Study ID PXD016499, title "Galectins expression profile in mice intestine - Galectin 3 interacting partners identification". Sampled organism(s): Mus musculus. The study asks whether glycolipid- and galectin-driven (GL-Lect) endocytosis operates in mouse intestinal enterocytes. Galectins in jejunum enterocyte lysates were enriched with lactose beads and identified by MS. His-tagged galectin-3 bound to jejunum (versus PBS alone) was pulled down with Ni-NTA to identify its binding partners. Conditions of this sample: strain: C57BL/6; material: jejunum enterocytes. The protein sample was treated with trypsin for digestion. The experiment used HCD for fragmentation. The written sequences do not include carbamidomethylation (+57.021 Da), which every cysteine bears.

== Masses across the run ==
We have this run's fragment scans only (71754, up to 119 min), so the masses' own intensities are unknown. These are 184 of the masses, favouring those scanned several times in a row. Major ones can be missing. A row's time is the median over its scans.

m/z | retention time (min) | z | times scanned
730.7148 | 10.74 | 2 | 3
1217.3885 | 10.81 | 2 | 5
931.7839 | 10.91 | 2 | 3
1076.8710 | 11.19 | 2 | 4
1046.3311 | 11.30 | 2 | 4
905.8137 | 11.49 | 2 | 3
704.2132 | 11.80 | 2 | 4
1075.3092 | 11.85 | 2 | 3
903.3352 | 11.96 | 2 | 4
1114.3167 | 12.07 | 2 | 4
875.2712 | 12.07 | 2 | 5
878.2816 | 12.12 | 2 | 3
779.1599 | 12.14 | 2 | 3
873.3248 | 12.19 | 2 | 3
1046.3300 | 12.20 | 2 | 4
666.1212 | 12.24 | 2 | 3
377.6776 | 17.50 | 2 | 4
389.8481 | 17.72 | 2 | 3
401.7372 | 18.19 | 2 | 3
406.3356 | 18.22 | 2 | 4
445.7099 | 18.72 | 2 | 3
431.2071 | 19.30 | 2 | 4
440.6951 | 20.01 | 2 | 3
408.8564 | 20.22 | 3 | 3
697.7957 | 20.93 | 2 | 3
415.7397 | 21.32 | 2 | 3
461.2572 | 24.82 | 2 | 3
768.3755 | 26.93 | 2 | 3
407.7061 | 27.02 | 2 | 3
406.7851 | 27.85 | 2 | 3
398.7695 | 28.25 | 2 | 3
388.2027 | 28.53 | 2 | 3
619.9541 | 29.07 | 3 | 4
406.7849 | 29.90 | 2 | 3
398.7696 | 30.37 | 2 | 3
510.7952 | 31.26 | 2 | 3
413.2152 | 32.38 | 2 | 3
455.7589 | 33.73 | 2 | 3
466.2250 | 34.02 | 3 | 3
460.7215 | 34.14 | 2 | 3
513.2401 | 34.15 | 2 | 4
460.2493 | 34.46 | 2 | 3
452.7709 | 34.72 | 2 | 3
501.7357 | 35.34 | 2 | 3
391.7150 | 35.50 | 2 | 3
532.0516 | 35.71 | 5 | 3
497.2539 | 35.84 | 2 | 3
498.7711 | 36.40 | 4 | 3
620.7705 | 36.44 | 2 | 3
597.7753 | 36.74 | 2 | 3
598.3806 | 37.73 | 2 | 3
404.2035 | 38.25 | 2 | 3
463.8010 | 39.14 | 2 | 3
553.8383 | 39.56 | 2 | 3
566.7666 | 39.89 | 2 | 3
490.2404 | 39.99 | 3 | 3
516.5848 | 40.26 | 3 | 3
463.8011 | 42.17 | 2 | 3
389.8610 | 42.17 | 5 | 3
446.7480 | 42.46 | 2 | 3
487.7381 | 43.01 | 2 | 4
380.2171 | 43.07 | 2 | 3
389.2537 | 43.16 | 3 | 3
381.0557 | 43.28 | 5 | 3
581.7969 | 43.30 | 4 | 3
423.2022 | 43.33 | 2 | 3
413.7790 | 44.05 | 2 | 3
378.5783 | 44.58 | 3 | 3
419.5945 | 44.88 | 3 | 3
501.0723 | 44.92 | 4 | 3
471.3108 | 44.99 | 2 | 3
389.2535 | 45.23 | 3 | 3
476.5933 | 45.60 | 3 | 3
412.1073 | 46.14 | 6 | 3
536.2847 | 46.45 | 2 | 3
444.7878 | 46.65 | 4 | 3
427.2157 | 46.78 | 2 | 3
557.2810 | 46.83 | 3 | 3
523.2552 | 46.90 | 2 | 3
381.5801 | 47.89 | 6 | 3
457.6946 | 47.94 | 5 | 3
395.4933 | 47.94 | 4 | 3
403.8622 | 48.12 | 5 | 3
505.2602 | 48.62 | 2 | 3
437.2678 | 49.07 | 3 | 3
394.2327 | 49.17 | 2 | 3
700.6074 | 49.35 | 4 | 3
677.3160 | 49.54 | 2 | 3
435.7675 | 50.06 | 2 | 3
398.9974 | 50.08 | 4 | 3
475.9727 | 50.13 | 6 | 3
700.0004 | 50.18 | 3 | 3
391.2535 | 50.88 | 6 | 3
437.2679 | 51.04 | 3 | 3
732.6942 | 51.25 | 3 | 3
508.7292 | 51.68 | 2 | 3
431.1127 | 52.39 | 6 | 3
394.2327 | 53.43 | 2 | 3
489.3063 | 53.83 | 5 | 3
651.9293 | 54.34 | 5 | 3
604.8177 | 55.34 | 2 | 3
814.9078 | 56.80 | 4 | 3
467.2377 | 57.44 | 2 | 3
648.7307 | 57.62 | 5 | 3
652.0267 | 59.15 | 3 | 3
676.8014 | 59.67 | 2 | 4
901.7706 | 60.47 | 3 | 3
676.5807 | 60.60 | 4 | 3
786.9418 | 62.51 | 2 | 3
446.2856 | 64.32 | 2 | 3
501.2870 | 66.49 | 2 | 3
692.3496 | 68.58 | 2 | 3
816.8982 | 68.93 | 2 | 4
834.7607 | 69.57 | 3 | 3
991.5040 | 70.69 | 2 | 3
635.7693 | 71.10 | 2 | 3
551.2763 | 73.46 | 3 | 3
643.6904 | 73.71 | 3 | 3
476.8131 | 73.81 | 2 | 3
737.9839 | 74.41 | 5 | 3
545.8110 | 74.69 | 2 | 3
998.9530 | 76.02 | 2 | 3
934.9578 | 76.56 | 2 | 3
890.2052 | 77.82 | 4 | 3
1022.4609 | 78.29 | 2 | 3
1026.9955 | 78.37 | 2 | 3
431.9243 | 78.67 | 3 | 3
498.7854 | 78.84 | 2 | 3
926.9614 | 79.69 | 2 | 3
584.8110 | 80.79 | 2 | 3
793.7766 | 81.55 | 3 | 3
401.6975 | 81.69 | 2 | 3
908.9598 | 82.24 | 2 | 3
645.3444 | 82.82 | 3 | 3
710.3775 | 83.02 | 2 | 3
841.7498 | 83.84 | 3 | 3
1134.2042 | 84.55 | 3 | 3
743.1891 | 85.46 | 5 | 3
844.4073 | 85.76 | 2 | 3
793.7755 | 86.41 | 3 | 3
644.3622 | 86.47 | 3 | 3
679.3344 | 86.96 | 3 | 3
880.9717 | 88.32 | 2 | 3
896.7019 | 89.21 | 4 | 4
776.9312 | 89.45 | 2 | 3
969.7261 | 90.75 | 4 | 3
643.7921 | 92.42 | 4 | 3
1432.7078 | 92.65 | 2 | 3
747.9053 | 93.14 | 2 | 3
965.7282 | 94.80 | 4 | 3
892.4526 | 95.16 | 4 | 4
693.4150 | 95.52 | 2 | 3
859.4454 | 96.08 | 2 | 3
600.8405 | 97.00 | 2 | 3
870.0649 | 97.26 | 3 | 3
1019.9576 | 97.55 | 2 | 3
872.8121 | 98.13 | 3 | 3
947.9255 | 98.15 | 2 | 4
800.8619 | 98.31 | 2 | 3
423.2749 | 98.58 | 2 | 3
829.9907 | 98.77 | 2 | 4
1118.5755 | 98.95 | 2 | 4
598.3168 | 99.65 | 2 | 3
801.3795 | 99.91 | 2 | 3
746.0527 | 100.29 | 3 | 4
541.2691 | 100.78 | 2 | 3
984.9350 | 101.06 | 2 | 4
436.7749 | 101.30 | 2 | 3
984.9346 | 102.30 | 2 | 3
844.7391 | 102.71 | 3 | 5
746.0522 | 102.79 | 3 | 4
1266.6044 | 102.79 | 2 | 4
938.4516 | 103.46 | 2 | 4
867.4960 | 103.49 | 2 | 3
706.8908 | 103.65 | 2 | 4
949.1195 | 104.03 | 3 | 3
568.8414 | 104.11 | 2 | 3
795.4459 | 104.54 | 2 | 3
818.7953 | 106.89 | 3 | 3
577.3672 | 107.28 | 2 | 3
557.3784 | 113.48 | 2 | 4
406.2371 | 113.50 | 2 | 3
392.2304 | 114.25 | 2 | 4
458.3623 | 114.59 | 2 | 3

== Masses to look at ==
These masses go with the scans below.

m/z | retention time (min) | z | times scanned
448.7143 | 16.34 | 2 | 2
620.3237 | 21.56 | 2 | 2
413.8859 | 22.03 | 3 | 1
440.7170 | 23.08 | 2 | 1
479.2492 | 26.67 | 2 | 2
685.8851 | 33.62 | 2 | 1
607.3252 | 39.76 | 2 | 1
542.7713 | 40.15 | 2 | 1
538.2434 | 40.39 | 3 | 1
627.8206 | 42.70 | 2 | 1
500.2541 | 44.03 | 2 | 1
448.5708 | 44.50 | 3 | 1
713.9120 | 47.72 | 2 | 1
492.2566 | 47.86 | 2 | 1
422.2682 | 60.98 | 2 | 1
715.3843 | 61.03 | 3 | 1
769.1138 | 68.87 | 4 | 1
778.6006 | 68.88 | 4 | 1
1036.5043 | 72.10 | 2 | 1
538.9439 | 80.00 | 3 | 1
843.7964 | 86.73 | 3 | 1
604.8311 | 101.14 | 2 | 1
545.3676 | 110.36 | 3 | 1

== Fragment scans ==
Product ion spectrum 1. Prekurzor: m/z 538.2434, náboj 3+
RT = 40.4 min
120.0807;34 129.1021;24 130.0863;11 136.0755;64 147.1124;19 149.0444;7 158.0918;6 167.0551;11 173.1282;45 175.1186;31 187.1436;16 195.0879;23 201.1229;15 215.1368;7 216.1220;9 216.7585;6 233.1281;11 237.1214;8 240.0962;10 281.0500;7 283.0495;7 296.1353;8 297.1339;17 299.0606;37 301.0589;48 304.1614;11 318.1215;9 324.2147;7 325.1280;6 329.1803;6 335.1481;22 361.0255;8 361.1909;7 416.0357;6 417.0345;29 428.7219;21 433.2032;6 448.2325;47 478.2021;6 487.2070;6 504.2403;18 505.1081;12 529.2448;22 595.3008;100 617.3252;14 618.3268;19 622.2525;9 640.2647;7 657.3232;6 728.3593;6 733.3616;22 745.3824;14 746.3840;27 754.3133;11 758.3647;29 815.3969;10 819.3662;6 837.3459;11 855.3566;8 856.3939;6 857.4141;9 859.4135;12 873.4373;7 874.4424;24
Suggested sequence: GHTQDTNTYFLCR
Reliability: 0.99
Next best: n/a
Peaks accounted for:
  175.1186 y1
  335.1481 y2
  448.2325 y3
  595.3008 y4
  758.3647 y5
  859.4135 y6
  195.0879 b2
  296.1353 b3
  640.2647 b6
  754.3133 b7
  855.3566 b8
  158.0918 y1-17
  318.1215 y2-17
  529.2448 y8-17^2
  622.2525 b6-18
  837.3459 b8-18
  120.0807 imm F
  136.0755 imm Y

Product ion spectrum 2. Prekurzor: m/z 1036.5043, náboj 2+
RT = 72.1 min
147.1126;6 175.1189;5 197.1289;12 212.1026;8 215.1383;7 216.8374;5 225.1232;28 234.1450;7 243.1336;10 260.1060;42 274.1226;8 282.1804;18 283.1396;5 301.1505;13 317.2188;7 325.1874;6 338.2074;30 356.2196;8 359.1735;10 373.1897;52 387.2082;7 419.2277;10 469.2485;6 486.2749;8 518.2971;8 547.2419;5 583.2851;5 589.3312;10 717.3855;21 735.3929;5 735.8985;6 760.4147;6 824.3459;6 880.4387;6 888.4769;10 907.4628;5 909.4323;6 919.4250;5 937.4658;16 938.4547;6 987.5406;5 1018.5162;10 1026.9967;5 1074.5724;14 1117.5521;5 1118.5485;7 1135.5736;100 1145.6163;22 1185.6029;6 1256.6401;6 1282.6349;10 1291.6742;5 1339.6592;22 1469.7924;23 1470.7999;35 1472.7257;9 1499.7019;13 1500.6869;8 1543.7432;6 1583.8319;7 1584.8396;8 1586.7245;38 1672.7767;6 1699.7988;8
Suggested sequence: VCLISCGFPTGYGAAVNSAK
Reliability: 0.99
Next best: n/a
Peaks accounted for:
  147.1126 y1
  419.2277 y4
  518.2971 y5
  589.3312 y6
  717.3855 y8
  880.4387 y9
  937.4658 y10
  469.2485 y10^2
  1135.5736 y12
  1282.6349 y13
  1339.6592 y14
  1499.7019 y15
  1586.7245 y16
  1699.7988 y17
  260.1060 b2
  373.1897 b3
  486.2749 b4
  1117.5521 y12-18
  1118.5485 y12-17
  919.4250 b8-18
  274.1226 int CL
  283.1396 int VNS-18
  301.1505 int VNS
  387.2082 int CLI

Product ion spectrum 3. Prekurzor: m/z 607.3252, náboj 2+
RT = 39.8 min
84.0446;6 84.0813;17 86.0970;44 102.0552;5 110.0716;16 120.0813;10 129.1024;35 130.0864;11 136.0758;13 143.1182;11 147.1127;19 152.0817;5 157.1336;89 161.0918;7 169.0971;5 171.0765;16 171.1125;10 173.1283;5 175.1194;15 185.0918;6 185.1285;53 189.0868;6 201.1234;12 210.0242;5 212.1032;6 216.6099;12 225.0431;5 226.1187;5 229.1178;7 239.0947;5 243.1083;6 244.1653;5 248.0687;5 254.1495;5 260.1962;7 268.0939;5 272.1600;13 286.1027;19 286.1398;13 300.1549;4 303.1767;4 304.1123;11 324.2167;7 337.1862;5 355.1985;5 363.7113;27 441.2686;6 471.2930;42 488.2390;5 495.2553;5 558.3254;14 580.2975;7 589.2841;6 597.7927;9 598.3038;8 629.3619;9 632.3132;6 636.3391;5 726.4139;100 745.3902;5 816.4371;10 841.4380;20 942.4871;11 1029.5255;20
Suggested sequence: ALSTDPASPNLK
Reliability: 0.99
Next best: n/a
Peaks accounted for:
  147.1127 y1
  260.1962 y2
  471.2930 y4
  558.3254 y5
  629.3619 y6
  726.4139 y7
  363.7113 y7^2
  841.4380 y8
  942.4871 y9
  1029.5255 y10
  185.1285 b2
  272.1600 b3
  488.2390 b5
  129.1024 y1-18
  130.0864 y1-17
  254.1495 b3-18
  355.1985 b4-18
  157.1336 a2
  244.1653 a3
  161.0918 int ST-28
  169.0971 int PA
  171.0765 int ST-18
  173.1283 int LS-28
  185.0918 int SP
  189.0868 int ST
  201.1234 int LS
  212.1032 int PN
  286.1027 int STD-18
  304.1123 int STD
  84.0813 imm K-17
  86.0970 imm L/I
Further peaks fit a co-eluting peptide: VADIALHYANK (2+), giving b2 171.1125, b3 286.1398, y4 495.2553, y5 632.3132, y7 816.4371

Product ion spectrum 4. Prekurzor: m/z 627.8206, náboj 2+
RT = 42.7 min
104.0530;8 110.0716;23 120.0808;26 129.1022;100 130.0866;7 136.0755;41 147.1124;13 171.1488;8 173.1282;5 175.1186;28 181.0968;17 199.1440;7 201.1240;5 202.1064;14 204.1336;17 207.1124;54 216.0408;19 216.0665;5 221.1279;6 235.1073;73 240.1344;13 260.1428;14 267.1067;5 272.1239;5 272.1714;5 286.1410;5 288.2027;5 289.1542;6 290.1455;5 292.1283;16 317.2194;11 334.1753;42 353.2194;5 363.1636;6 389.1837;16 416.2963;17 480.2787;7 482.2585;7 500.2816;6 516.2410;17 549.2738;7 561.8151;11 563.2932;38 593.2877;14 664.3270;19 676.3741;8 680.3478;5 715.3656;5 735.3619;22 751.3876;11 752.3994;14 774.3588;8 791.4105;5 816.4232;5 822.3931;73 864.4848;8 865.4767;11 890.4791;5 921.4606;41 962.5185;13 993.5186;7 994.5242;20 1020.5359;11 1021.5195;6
Suggested sequence: SFVVSAASTTER
Reliability: 0.99
Next best: n/a
Peaks accounted for:
  175.1186 y1
  593.2877 y5
  664.3270 y6
  735.3619 y7
  822.3931 y8
  921.4606 y9
  1020.5359 y10
  235.1073 b2
  334.1753 b3
  207.1124 a2
  120.0808 imm F
Further peaks fit a co-eluting peptide: MKEIAEAYLGK (2+), giving y1 147.1124, y2 204.1336, b2 260.1428, y3 317.2194, b3 389.1837, y4 480.2787, y8 864.4848, y9 993.5186

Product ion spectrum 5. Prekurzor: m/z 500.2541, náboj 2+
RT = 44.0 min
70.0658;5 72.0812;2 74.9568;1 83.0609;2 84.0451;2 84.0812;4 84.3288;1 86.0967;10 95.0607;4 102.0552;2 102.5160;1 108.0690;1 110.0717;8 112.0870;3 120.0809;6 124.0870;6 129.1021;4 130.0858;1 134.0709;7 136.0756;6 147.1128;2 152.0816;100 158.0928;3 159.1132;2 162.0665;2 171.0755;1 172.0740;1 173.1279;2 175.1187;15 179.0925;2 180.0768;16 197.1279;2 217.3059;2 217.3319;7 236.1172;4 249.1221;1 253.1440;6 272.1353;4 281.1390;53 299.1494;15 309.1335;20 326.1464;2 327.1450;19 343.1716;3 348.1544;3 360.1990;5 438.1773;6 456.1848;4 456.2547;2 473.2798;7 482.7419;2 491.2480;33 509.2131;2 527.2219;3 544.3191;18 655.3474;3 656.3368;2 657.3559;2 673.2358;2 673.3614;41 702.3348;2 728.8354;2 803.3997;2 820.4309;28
Suggested sequence: (+42.01)-HFEALANR
Reliability: 0.85
Next best: n/a
Peaks accounted for:
  175.1187 y1
  360.1990 y3
  473.2798 y4
  544.3191 y5
  673.3614 y6
  820.4309 y7
  180.0768 b1
  327.1450 b2
  456.1848 b3
  527.2219 b4
  158.0928 y1-17
  272.1353 y2-17
  343.1716 y3-17
  456.2547 y4-17
  655.3474 y6-18
  656.3368 y6-17
  803.3997 y7-17
  309.1335 b2-18
  438.1773 b3-18
  509.2131 b4-18
  152.0816 a1
  299.1494 a2
  491.2480 precursor-18^2
  348.1544 int FEA
  84.0451 imm E-18
  86.0967 imm L/I
  102.0552 imm E
  110.0717 imm H
  112.0870 imm R-17
  120.0809 imm F

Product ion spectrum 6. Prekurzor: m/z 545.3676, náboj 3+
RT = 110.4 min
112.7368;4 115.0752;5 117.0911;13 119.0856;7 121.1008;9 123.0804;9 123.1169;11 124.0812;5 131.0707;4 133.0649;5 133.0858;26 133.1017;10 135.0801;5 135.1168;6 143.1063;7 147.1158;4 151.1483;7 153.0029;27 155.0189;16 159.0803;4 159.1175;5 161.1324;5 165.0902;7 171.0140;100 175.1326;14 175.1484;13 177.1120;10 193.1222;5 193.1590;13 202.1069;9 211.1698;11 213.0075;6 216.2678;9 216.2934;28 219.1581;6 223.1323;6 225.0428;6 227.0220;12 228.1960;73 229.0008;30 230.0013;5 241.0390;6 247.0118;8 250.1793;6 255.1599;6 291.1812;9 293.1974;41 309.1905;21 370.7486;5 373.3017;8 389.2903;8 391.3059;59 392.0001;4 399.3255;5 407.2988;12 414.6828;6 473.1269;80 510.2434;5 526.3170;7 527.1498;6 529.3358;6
Suggested sequence: not identified

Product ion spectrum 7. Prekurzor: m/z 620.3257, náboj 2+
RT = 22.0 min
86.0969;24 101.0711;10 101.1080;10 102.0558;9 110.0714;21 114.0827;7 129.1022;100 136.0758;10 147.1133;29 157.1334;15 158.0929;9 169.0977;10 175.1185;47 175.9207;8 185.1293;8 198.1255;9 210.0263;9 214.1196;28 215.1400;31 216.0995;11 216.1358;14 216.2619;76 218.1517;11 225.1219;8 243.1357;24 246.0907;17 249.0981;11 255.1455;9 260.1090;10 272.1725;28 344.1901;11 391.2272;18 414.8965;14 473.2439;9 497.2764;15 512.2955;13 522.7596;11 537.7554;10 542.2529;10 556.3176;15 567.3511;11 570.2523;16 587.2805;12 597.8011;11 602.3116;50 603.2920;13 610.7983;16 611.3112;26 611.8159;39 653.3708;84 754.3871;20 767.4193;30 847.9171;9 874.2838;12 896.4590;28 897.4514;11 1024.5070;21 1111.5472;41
Suggested sequence: KSQENPGNLPR
Reliability: 0.99
Next best: n/a
Peaks accounted for:
  175.1185 y1
  272.1725 y2
  556.3176 y5
  653.3708 y6
  767.4193 y7
  896.4590 y8
  1024.5070 y9
  1111.5472 y10
  216.1358 b2
  344.1901 b3
  473.2439 b4
  587.2805 b5
  158.0929 y1-17
  255.1455 y2-17
  198.1255 b2-18
  570.2523 b5-17
  101.1080 a1
  611.3112 precursor-18^2
  611.8159 precursor-17^2
  216.0995 int SQ
  86.0969 imm L/I
  101.0711 imm Q
  102.0558 imm E

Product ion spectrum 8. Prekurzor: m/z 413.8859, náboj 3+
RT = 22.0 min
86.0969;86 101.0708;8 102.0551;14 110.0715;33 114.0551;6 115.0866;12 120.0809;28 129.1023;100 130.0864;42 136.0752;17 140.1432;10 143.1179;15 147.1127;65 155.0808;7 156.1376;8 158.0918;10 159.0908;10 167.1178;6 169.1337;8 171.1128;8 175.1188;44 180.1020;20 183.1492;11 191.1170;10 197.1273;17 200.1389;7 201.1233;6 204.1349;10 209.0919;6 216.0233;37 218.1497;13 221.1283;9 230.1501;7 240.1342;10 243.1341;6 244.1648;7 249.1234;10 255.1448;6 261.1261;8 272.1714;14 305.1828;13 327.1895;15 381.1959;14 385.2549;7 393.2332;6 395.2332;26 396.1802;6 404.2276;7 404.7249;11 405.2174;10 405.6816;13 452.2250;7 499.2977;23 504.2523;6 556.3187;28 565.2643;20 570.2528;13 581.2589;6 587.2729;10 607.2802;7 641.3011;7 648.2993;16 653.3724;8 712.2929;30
The same neutral mass as scan 7, in a different charge state and at about the same time. The peaks in common include scan 7's b5, y1, y2, y5 and y6.
Suggested sequence: KSQENPGNLPR
Reliability: 0.99
Next best: n/a
Peaks accounted for:
  175.1188 y1
  272.1714 y2
  385.2549 y3
  499.2977 y4
  556.3187 y5
  653.3724 y6
  327.1895 y6^2
  587.2729 b5
  158.0918 y1-17
  255.1448 y2-17
  504.2523 y9-17^2
  570.2528 b5-17
  86.0969 imm L/I
  101.0708 imm Q
  102.0551 imm E

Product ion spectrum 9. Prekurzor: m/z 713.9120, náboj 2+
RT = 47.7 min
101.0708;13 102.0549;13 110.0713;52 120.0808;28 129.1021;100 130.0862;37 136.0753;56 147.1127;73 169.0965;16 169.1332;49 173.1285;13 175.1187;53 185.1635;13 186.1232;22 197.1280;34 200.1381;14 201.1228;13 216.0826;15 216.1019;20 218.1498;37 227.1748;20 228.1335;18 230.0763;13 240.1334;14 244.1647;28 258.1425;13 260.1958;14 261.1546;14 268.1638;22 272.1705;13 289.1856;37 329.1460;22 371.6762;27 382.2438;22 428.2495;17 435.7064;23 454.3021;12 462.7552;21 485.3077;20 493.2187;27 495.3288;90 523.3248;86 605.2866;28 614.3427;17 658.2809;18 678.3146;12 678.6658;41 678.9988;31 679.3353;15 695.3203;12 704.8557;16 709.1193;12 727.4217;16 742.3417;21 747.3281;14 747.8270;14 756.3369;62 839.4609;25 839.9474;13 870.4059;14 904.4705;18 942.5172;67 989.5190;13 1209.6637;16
Suggested sequence: RNVMILTNPVAAK
Reliability: 0.99
Next best: n/a
Peaks accounted for:
  147.1127 y1
  218.1498 y2
  289.1856 y3
  485.3077 y5
  614.3427 b5
  727.4217 b6
  942.5172 b8
  1209.6637 b11
  129.1021 y1-18
  130.0862 y1-17
  200.1381 y2-18
  201.1228 y2-17
  462.7552 b8-18^2
  268.1638 int PVA

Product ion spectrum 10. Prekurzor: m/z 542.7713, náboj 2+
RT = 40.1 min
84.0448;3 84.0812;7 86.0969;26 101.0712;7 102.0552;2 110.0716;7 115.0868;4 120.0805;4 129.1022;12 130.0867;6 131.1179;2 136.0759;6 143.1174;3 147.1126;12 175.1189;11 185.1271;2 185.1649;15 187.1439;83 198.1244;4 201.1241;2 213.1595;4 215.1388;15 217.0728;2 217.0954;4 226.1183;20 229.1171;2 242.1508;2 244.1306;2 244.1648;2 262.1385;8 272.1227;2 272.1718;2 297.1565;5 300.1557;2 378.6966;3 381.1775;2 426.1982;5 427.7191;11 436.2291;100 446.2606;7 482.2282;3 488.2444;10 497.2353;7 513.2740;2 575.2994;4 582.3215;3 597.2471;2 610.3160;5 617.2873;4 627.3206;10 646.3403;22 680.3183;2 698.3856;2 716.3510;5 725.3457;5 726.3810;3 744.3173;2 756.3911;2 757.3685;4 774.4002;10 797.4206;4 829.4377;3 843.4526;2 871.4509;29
Suggested sequence: LVQFDTSM(+15.99)K
Reliability: 0.90
Next best: n/a
Peaks accounted for:
  147.1126 y1
  381.1775 y3
  482.2282 y4
  597.2471 y5
  744.3173 y6
  213.1595 b2
  129.1022 y1-18
  130.0867 y1-17
  680.3183 y6-64
  185.1649 a2
  84.0448 imm Q-17
  84.0812 imm K-17
  86.0969 imm L/I
  101.0712 imm Q
  120.0805 imm F
Further peaks fit a co-eluting peptide: TLPQAEALDK (2+), giving b2 215.1388, y2 262.1385, y4 446.2606, y5 575.2994, y6 646.3403, y7 774.4002, y8 871.4509

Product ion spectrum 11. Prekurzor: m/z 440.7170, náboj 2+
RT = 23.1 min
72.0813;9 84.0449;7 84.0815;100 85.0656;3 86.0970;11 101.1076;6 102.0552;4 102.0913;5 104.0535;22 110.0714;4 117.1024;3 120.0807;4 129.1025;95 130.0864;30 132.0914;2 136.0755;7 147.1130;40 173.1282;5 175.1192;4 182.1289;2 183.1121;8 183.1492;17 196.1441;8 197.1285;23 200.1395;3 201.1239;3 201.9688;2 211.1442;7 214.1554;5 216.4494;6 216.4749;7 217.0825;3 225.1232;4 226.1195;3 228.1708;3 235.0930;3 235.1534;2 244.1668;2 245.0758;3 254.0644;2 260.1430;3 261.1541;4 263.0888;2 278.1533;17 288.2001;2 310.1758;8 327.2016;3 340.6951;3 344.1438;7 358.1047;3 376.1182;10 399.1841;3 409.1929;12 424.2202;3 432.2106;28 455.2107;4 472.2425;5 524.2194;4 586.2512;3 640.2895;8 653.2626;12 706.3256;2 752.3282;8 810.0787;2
Suggested sequence: KVEDMMK
Reliability: 0.99
Next best: n/a
Peaks accounted for:
  147.1130 y1
  278.1533 y2
  409.1929 y3
  524.2194 y4
  653.2626 y5
  752.3282 y6
  228.1708 b2
  472.2425 b4
  129.1025 y1-18
  130.0864 y1-17
  260.1430 y2-18
  211.1442 b2-17
  455.2107 b4-17
  586.2512 b5-17
  101.1076 a1
  344.1438 int VED
  358.1047 int EDM-18
  376.1182 int EDM
  72.0813 imm V
  84.0449 imm E-18
  84.0815 imm K-17
  102.0552 imm E
  104.0535 imm M

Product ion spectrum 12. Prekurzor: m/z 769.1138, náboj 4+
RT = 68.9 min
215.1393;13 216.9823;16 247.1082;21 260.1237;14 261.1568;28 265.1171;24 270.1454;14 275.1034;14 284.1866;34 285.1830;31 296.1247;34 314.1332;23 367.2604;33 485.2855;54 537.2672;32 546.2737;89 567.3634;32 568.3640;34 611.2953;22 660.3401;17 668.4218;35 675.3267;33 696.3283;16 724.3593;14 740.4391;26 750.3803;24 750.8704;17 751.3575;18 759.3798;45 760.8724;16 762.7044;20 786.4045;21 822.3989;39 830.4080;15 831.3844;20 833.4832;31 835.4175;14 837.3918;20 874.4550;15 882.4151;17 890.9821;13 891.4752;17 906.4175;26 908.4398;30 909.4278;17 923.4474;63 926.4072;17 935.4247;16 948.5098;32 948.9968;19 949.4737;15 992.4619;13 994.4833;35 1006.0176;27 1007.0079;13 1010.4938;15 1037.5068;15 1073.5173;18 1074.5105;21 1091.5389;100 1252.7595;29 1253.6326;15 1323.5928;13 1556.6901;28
Suggested sequence: TASIDSNQEPYAHAAPESIPATFEDAVNK
Reliability: 0.90
Next best: n/a
Peaks accounted for:
  261.1568 y2
  675.3267 y6
  822.3989 y7
  923.4474 y8
  994.4833 y9
  1091.5389 y10
  546.2737 y10^2
  759.3798 y14^2
  830.4080 y16^2
  260.1237 b3
  1556.6901 b15
  935.4247 b18^2
  906.4175 y8-17
  1073.5173 y10-18
  1074.5105 y10-17
  537.2672 y10-18^2
  750.3803 y14-18^2
  750.8704 y14-17^2
  926.4072 b18-18^2
  270.1454 int PAT
  296.1247 int PES-18
  314.1332 int PES
  611.2953 int PYAHAA

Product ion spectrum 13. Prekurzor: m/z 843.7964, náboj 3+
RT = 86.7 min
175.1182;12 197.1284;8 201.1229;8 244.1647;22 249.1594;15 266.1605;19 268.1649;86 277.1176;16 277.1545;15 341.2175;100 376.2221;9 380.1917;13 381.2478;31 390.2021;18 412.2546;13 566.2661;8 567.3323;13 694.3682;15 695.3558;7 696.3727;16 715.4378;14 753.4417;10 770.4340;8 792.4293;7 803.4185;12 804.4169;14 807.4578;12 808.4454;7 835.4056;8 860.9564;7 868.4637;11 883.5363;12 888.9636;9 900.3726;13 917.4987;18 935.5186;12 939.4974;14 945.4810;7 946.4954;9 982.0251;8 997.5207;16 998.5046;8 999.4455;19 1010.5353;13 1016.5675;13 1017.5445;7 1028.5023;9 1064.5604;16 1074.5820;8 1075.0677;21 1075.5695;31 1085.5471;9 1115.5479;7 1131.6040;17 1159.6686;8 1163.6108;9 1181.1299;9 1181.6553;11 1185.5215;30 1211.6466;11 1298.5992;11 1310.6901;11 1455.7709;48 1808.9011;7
Suggested sequence: (+26.02)-AAVLWELHKPFTIEDIEVAPPK
Reliability: 0.85
Next best: n/a
Peaks accounted for:
  244.1647 y2
  341.2175 y3
  412.2546 y4
  753.4417 y7
  868.4637 y8
  997.5207 y9
  1211.6466 y11
  1455.7709 y13
  792.4293 y14^2
  860.9564 y15^2
  917.4987 y16^2
  982.0251 y17^2
  1075.0677 y18^2
  1131.6040 y19^2
  1181.1299 y20^2
  268.1649 b3
  381.2478 b4
  567.3323 b5
  696.3727 b6
  888.9636 b15^2
  266.1605 int HK
  380.1917 int ELH
  566.2661 int WELH
  1075.5695 y18^2 M+1

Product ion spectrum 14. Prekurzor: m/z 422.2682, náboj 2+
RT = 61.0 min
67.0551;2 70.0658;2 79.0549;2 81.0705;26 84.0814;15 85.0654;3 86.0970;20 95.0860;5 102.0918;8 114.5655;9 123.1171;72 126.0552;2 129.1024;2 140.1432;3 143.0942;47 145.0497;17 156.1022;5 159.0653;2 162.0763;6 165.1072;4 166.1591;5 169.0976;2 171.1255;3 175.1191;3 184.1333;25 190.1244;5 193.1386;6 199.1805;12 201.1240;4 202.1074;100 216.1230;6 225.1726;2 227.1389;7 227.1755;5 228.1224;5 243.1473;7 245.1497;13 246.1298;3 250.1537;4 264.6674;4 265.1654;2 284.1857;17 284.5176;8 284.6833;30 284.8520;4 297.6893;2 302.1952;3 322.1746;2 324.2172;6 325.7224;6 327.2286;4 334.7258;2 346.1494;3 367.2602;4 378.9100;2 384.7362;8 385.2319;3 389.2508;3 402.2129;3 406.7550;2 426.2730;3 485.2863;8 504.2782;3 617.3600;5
Suggested sequence: ILIDLTR
Reliability: 0.90
Next best: n/a
Peaks accounted for:
  175.1191 y1
  389.2508 y3
  504.2782 y4
  617.3600 y5
  227.1755 b2
  199.1805 a2
  86.0970 imm L/I

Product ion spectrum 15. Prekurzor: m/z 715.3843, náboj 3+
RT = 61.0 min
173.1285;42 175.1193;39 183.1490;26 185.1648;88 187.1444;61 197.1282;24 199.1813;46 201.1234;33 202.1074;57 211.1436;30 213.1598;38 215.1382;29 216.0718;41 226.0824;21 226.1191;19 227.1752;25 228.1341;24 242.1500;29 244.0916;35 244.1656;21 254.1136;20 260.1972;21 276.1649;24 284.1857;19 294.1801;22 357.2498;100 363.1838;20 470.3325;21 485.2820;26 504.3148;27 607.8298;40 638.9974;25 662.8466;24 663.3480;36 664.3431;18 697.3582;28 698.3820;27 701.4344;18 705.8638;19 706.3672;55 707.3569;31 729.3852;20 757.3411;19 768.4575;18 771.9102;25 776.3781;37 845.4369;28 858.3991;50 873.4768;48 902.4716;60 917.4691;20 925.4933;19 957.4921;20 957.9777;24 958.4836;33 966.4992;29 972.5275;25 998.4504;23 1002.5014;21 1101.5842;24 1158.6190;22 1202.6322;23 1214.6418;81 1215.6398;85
Suggested sequence: VLQNFTVQPCKETEIPLK
Reliability: 0.90
Next best: n/a
Peaks accounted for:
  260.1972 y2
  357.2498 y3
  470.3325 y4
  1214.6418 y10
  607.8298 y10^2
  771.9102 y13^2
  845.4369 y14^2
  902.4716 y15^2
  966.4992 y16^2
  213.1598 b2
  662.8466 y11-18^2
  663.3480 y11-17^2
  957.4921 y16-18^2
  957.9777 y16-17^2
  185.1648 a2
  958.4836 y16-17^2 M+1
  1215.6398 y10 M+1

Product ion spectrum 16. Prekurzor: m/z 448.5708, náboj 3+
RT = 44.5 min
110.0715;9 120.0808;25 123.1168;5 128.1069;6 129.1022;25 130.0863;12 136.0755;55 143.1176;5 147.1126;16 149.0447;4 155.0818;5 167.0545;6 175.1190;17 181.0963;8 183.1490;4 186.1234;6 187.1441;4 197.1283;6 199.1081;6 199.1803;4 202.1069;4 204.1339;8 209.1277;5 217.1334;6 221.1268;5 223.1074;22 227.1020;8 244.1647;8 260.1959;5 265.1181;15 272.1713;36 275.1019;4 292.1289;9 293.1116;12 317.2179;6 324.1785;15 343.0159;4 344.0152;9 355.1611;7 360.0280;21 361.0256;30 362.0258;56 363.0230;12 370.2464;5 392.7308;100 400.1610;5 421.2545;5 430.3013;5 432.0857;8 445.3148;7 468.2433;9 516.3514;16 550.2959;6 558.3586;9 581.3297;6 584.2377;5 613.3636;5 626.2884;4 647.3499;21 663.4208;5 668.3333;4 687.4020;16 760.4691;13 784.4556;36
Suggested sequence: YEYQPFAGKIK
Reliability: 0.99
Next best: n/a
Peaks accounted for:
  147.1126 y1
  260.1959 y2
  445.3148 y4
  516.3514 y5
  663.4208 y6
  760.4691 y7
  293.1116 b2
  584.2377 b4
  129.1022 y1-18
  130.0863 y1-17
  275.1019 b2-18
  265.1181 a2
  370.2464 int AGKI
  120.0808 imm F
  136.0755 imm Y

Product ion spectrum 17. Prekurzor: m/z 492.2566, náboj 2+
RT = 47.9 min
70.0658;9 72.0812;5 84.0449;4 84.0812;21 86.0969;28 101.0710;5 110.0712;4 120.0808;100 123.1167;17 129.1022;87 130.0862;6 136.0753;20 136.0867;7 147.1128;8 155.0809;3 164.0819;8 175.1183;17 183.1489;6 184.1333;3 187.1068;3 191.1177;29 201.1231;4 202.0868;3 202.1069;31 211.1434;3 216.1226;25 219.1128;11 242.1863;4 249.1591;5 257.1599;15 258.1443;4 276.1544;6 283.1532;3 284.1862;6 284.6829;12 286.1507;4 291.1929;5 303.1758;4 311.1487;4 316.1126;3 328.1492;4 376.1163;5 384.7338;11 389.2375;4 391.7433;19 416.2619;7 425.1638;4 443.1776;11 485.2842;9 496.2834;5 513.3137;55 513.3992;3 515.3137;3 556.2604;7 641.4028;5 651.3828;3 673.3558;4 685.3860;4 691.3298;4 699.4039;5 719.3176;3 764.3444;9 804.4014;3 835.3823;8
Suggested sequence: no peptide assigned

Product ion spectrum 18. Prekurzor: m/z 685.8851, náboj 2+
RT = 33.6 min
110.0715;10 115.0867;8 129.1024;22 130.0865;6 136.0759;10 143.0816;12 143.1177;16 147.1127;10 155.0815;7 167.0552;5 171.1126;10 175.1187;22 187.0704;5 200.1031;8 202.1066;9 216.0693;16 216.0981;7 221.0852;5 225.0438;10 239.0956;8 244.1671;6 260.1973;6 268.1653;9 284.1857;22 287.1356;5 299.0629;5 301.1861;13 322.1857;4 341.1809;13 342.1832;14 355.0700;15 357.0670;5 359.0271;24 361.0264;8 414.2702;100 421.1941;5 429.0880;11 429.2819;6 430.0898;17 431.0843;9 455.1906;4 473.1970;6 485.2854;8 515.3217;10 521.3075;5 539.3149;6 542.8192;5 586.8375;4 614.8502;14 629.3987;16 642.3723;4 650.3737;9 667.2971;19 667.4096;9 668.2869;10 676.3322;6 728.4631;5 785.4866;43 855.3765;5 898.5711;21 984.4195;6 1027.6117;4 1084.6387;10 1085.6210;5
Suggested sequence: AAGSGELGVTVKGPK
Reliability: 0.99
Next best: n/a
Peaks accounted for:
  147.1127 y1
  244.1671 y2
  301.1861 y3
  429.2819 y4
  629.3987 y6
  728.4631 y7
  785.4866 y8
  898.5711 y9
  1027.6117 y10
  1084.6387 y11
  542.8192 y11^2
  614.8502 y13^2
  650.3737 y14^2
  143.0816 b2
  200.1031 b3
  287.1356 b4
  473.1970 b6
  129.1024 y1-18
  130.0865 y1-17
  455.1906 b6-18
  115.0867 a2
  216.0981 int AGS

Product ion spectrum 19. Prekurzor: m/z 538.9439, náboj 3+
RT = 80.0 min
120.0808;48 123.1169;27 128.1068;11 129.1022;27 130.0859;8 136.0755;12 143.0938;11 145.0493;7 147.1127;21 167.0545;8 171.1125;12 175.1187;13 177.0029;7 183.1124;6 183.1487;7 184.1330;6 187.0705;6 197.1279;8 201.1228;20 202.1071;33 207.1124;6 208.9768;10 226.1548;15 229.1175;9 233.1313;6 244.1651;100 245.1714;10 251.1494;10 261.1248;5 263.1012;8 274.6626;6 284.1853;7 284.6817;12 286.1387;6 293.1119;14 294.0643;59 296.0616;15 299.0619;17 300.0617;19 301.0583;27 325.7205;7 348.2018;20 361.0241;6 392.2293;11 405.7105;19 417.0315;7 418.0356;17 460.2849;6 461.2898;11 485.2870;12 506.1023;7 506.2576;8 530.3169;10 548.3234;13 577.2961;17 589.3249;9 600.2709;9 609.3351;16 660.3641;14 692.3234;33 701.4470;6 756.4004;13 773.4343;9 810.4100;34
Suggested sequence: PIHLSFDIDAFDPK
Reliability: 0.99
Next best: n/a
Peaks accounted for:
  147.1127 y1
  244.1651 y2
  506.2576 y4
  577.2961 y5
  692.3234 y6
  348.2018 b3
  461.2898 b4
  548.3234 b5
  274.6626 b5^2
  810.4100 b7
  405.7105 b7^2
  129.1022 y1-18
  130.0859 y1-17
  226.1548 y2-18
  183.1487 a2
  120.0808 imm F

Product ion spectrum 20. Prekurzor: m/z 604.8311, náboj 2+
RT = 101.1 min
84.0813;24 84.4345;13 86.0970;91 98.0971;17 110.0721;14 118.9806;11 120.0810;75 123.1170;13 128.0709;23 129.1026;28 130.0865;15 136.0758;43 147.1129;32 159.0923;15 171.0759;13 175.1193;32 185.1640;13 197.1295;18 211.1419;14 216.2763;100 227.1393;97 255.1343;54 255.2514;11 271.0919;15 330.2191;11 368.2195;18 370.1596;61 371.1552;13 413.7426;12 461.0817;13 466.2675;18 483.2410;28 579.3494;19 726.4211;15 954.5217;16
Suggested sequence: (+26.02)-VEDLFLTFAK
Reliability: 0.85
Next best: n/a
Peaks accounted for:
  147.1129 y1
  466.2675 y4
  579.3494 y5
  726.4211 y6
  954.5217 y8
  255.1343 b2
  370.1596 b3
  483.2410 b4
  129.1026 y1-18
  130.0865 y1-17
  98.0971 a1
  227.1393 a2
  84.0813 imm K-17
  86.0970 imm L/I
  120.0810 imm F

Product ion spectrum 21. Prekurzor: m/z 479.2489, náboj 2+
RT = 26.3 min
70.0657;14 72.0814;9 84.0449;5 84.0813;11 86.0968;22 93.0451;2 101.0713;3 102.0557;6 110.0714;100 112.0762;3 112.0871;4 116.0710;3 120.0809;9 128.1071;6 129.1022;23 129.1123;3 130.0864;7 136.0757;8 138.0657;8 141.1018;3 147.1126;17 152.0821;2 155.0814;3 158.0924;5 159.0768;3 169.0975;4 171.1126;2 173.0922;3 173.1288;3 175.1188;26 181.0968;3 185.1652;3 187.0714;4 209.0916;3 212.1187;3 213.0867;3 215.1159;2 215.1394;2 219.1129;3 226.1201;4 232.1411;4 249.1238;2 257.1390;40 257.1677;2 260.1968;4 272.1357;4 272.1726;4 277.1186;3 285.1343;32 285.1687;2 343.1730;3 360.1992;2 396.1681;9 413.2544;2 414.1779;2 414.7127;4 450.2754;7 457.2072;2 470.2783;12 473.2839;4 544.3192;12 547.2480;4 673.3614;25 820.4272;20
Against scan 5, the neutral mass is about 42.01 Da lighter. Shared peaks include scan 5's y1, y3, y4, y5, y6 and y7. Moved by the same mass: scan 5's b2 to 285.1343, b3 to 414.1779.
Suggested sequence: HFEALANR
Reliability: 0.99
Next best: n/a
Peaks accounted for:
  175.1188 y1
  360.1992 y3
  473.2839 y4
  544.3192 y5
  673.3614 y6
  820.4272 y7
  285.1343 b2
  414.1779 b3
  158.0924 y1-17
  272.1357 y2-17
  343.1730 y3-17
  396.1681 b3-18
  257.1390 a2
  249.1238 int FE-28
  277.1186 int FE
  84.0449 imm E-18
  86.0968 imm L/I
  102.0557 imm E
  110.0714 imm H
  112.0871 imm R-17
  120.0809 imm F
  129.1123 imm R

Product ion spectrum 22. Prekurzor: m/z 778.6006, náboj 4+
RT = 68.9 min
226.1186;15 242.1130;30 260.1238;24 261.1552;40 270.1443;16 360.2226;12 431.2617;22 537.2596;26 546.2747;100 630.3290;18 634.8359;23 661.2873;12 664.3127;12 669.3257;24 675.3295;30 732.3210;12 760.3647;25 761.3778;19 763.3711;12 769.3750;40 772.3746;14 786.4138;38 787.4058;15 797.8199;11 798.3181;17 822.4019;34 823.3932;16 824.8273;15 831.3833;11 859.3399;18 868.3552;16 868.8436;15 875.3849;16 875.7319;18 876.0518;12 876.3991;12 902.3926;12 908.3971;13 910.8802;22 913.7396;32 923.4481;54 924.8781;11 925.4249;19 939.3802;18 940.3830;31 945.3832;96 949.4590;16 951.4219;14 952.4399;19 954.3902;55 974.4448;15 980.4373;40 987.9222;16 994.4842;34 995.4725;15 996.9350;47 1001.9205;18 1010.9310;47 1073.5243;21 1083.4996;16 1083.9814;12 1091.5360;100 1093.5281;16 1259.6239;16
Against scan 12, the neutral mass is about 37.95 Da heavier. Shared peaks include scan 12's b3, y2, y6, y7, y8, y9, y10 and y10^2. Shifted by that mass, divided by the ion's charge: scan 12's b18^2 to 954.3902.
Suggested sequence: TASIDSNQEPYAHAAPESIPATFEDAVNK + a calcium ion in place of two protons (+37.947 Da) (site open)
Reliability: 0.90
Next best: n/a
Peaks accounted for:
  261.1552 y2
  360.2226 y3
  431.2617 y4
  675.3295 y6
  822.4019 y7
  923.4481 y8
  994.4842 y9
  1091.5360 y10
  546.2747 y10^2
  1083.4996 y20^2
  875.3849 y24^3
  913.7396 y25^3
  951.4219 y26^3
  980.4373 y27^3
  260.1238 b3
  910.8802 b17^2
  954.3902 b18^2
  1010.9310 b19^2
  1073.5243 y10-18
  537.2596 y10-18^2
  242.1130 b3-18
  945.3832 b18-18^2
  1001.9205 b19-18^2
  270.1443 int PAT
  661.2873 int PATFED

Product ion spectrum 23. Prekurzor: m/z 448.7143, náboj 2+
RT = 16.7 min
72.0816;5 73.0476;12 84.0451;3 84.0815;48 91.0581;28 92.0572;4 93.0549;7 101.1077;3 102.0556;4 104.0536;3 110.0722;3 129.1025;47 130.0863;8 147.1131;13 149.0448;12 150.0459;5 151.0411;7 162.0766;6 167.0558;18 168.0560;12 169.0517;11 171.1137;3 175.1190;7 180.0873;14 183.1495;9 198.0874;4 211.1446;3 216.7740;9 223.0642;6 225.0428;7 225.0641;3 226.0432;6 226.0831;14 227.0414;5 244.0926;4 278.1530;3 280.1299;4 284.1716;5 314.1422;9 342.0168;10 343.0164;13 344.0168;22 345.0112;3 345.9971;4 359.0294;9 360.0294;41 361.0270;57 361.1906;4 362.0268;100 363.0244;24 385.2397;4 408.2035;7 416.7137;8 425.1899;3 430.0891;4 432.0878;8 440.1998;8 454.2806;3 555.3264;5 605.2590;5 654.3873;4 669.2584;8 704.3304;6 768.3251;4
Compared with scan 11, the neutral mass is about 15.99 Da heavier. The peaks in common include scan 11's y1 and y2. Shifted by that mass: that scan's y3 to 425.1899, y5 to 669.2584, y6 to 768.3251.
Suggested sequence: KVEDM(+15.99)MK
Reliability: 0.85
Next best: n/a
Peaks accounted for:
  147.1131 y1
  278.1530 y2
  425.1899 y3
  669.2584 y5
  768.3251 y6
  129.1025 y1-18
  130.0863 y1-17
  361.1906 y3-64
  605.2590 y5-64
  704.3304 y6-64
  211.1446 b2-17
  101.1077 a1
  416.7137 precursor-64^2
  440.1998 precursor-17^2
  72.0816 imm V
  84.0451 imm E-18
  84.0815 imm K-17
  102.0556 imm E
  104.0536 imm M

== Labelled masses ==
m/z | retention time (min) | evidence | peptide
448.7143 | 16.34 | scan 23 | KVEDM(+15.99)MK
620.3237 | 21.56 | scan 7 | KSQENPGNLPR
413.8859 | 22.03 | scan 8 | KSQENPGNLPR
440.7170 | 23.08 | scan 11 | KVEDMMK
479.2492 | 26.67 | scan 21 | HFEALANR
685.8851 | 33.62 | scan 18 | AAGSGELGVTVKGPK
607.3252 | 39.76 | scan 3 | ALSTDPASPNLK
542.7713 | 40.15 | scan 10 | LVQFDTSM(+15.99)K
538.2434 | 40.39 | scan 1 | GHTQDTNTYFLCR
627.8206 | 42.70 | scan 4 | SFVVSAASTTER
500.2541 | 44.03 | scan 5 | (+42.01)-HFEALANR
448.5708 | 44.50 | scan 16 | YEYQPFAGKIK
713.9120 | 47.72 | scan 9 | RNVMILTNPVAAK
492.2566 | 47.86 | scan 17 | not assigned
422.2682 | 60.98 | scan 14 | ILIDLTR
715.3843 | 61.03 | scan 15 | VLQNFTVQPCKETEIPLK
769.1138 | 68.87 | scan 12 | TASIDSNQEPYAHAAPESIPATFEDAVNK
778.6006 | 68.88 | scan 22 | TASIDSNQEPYAHAAPESIPATFEDAVNK, carrying a calcium ion in place of two protons (+37.947 Da) at an undetermined site
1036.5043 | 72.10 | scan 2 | VCLISCGFPTGYGAAVNSAK
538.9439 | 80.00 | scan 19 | PIHLSFDIDAFDPK
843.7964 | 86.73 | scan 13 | (+26.02)-AAVLWELHKPFTIEDIEVAPPK
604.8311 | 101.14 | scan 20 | (+26.02)-VEDLFLTFAK
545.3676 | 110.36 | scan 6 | not assigned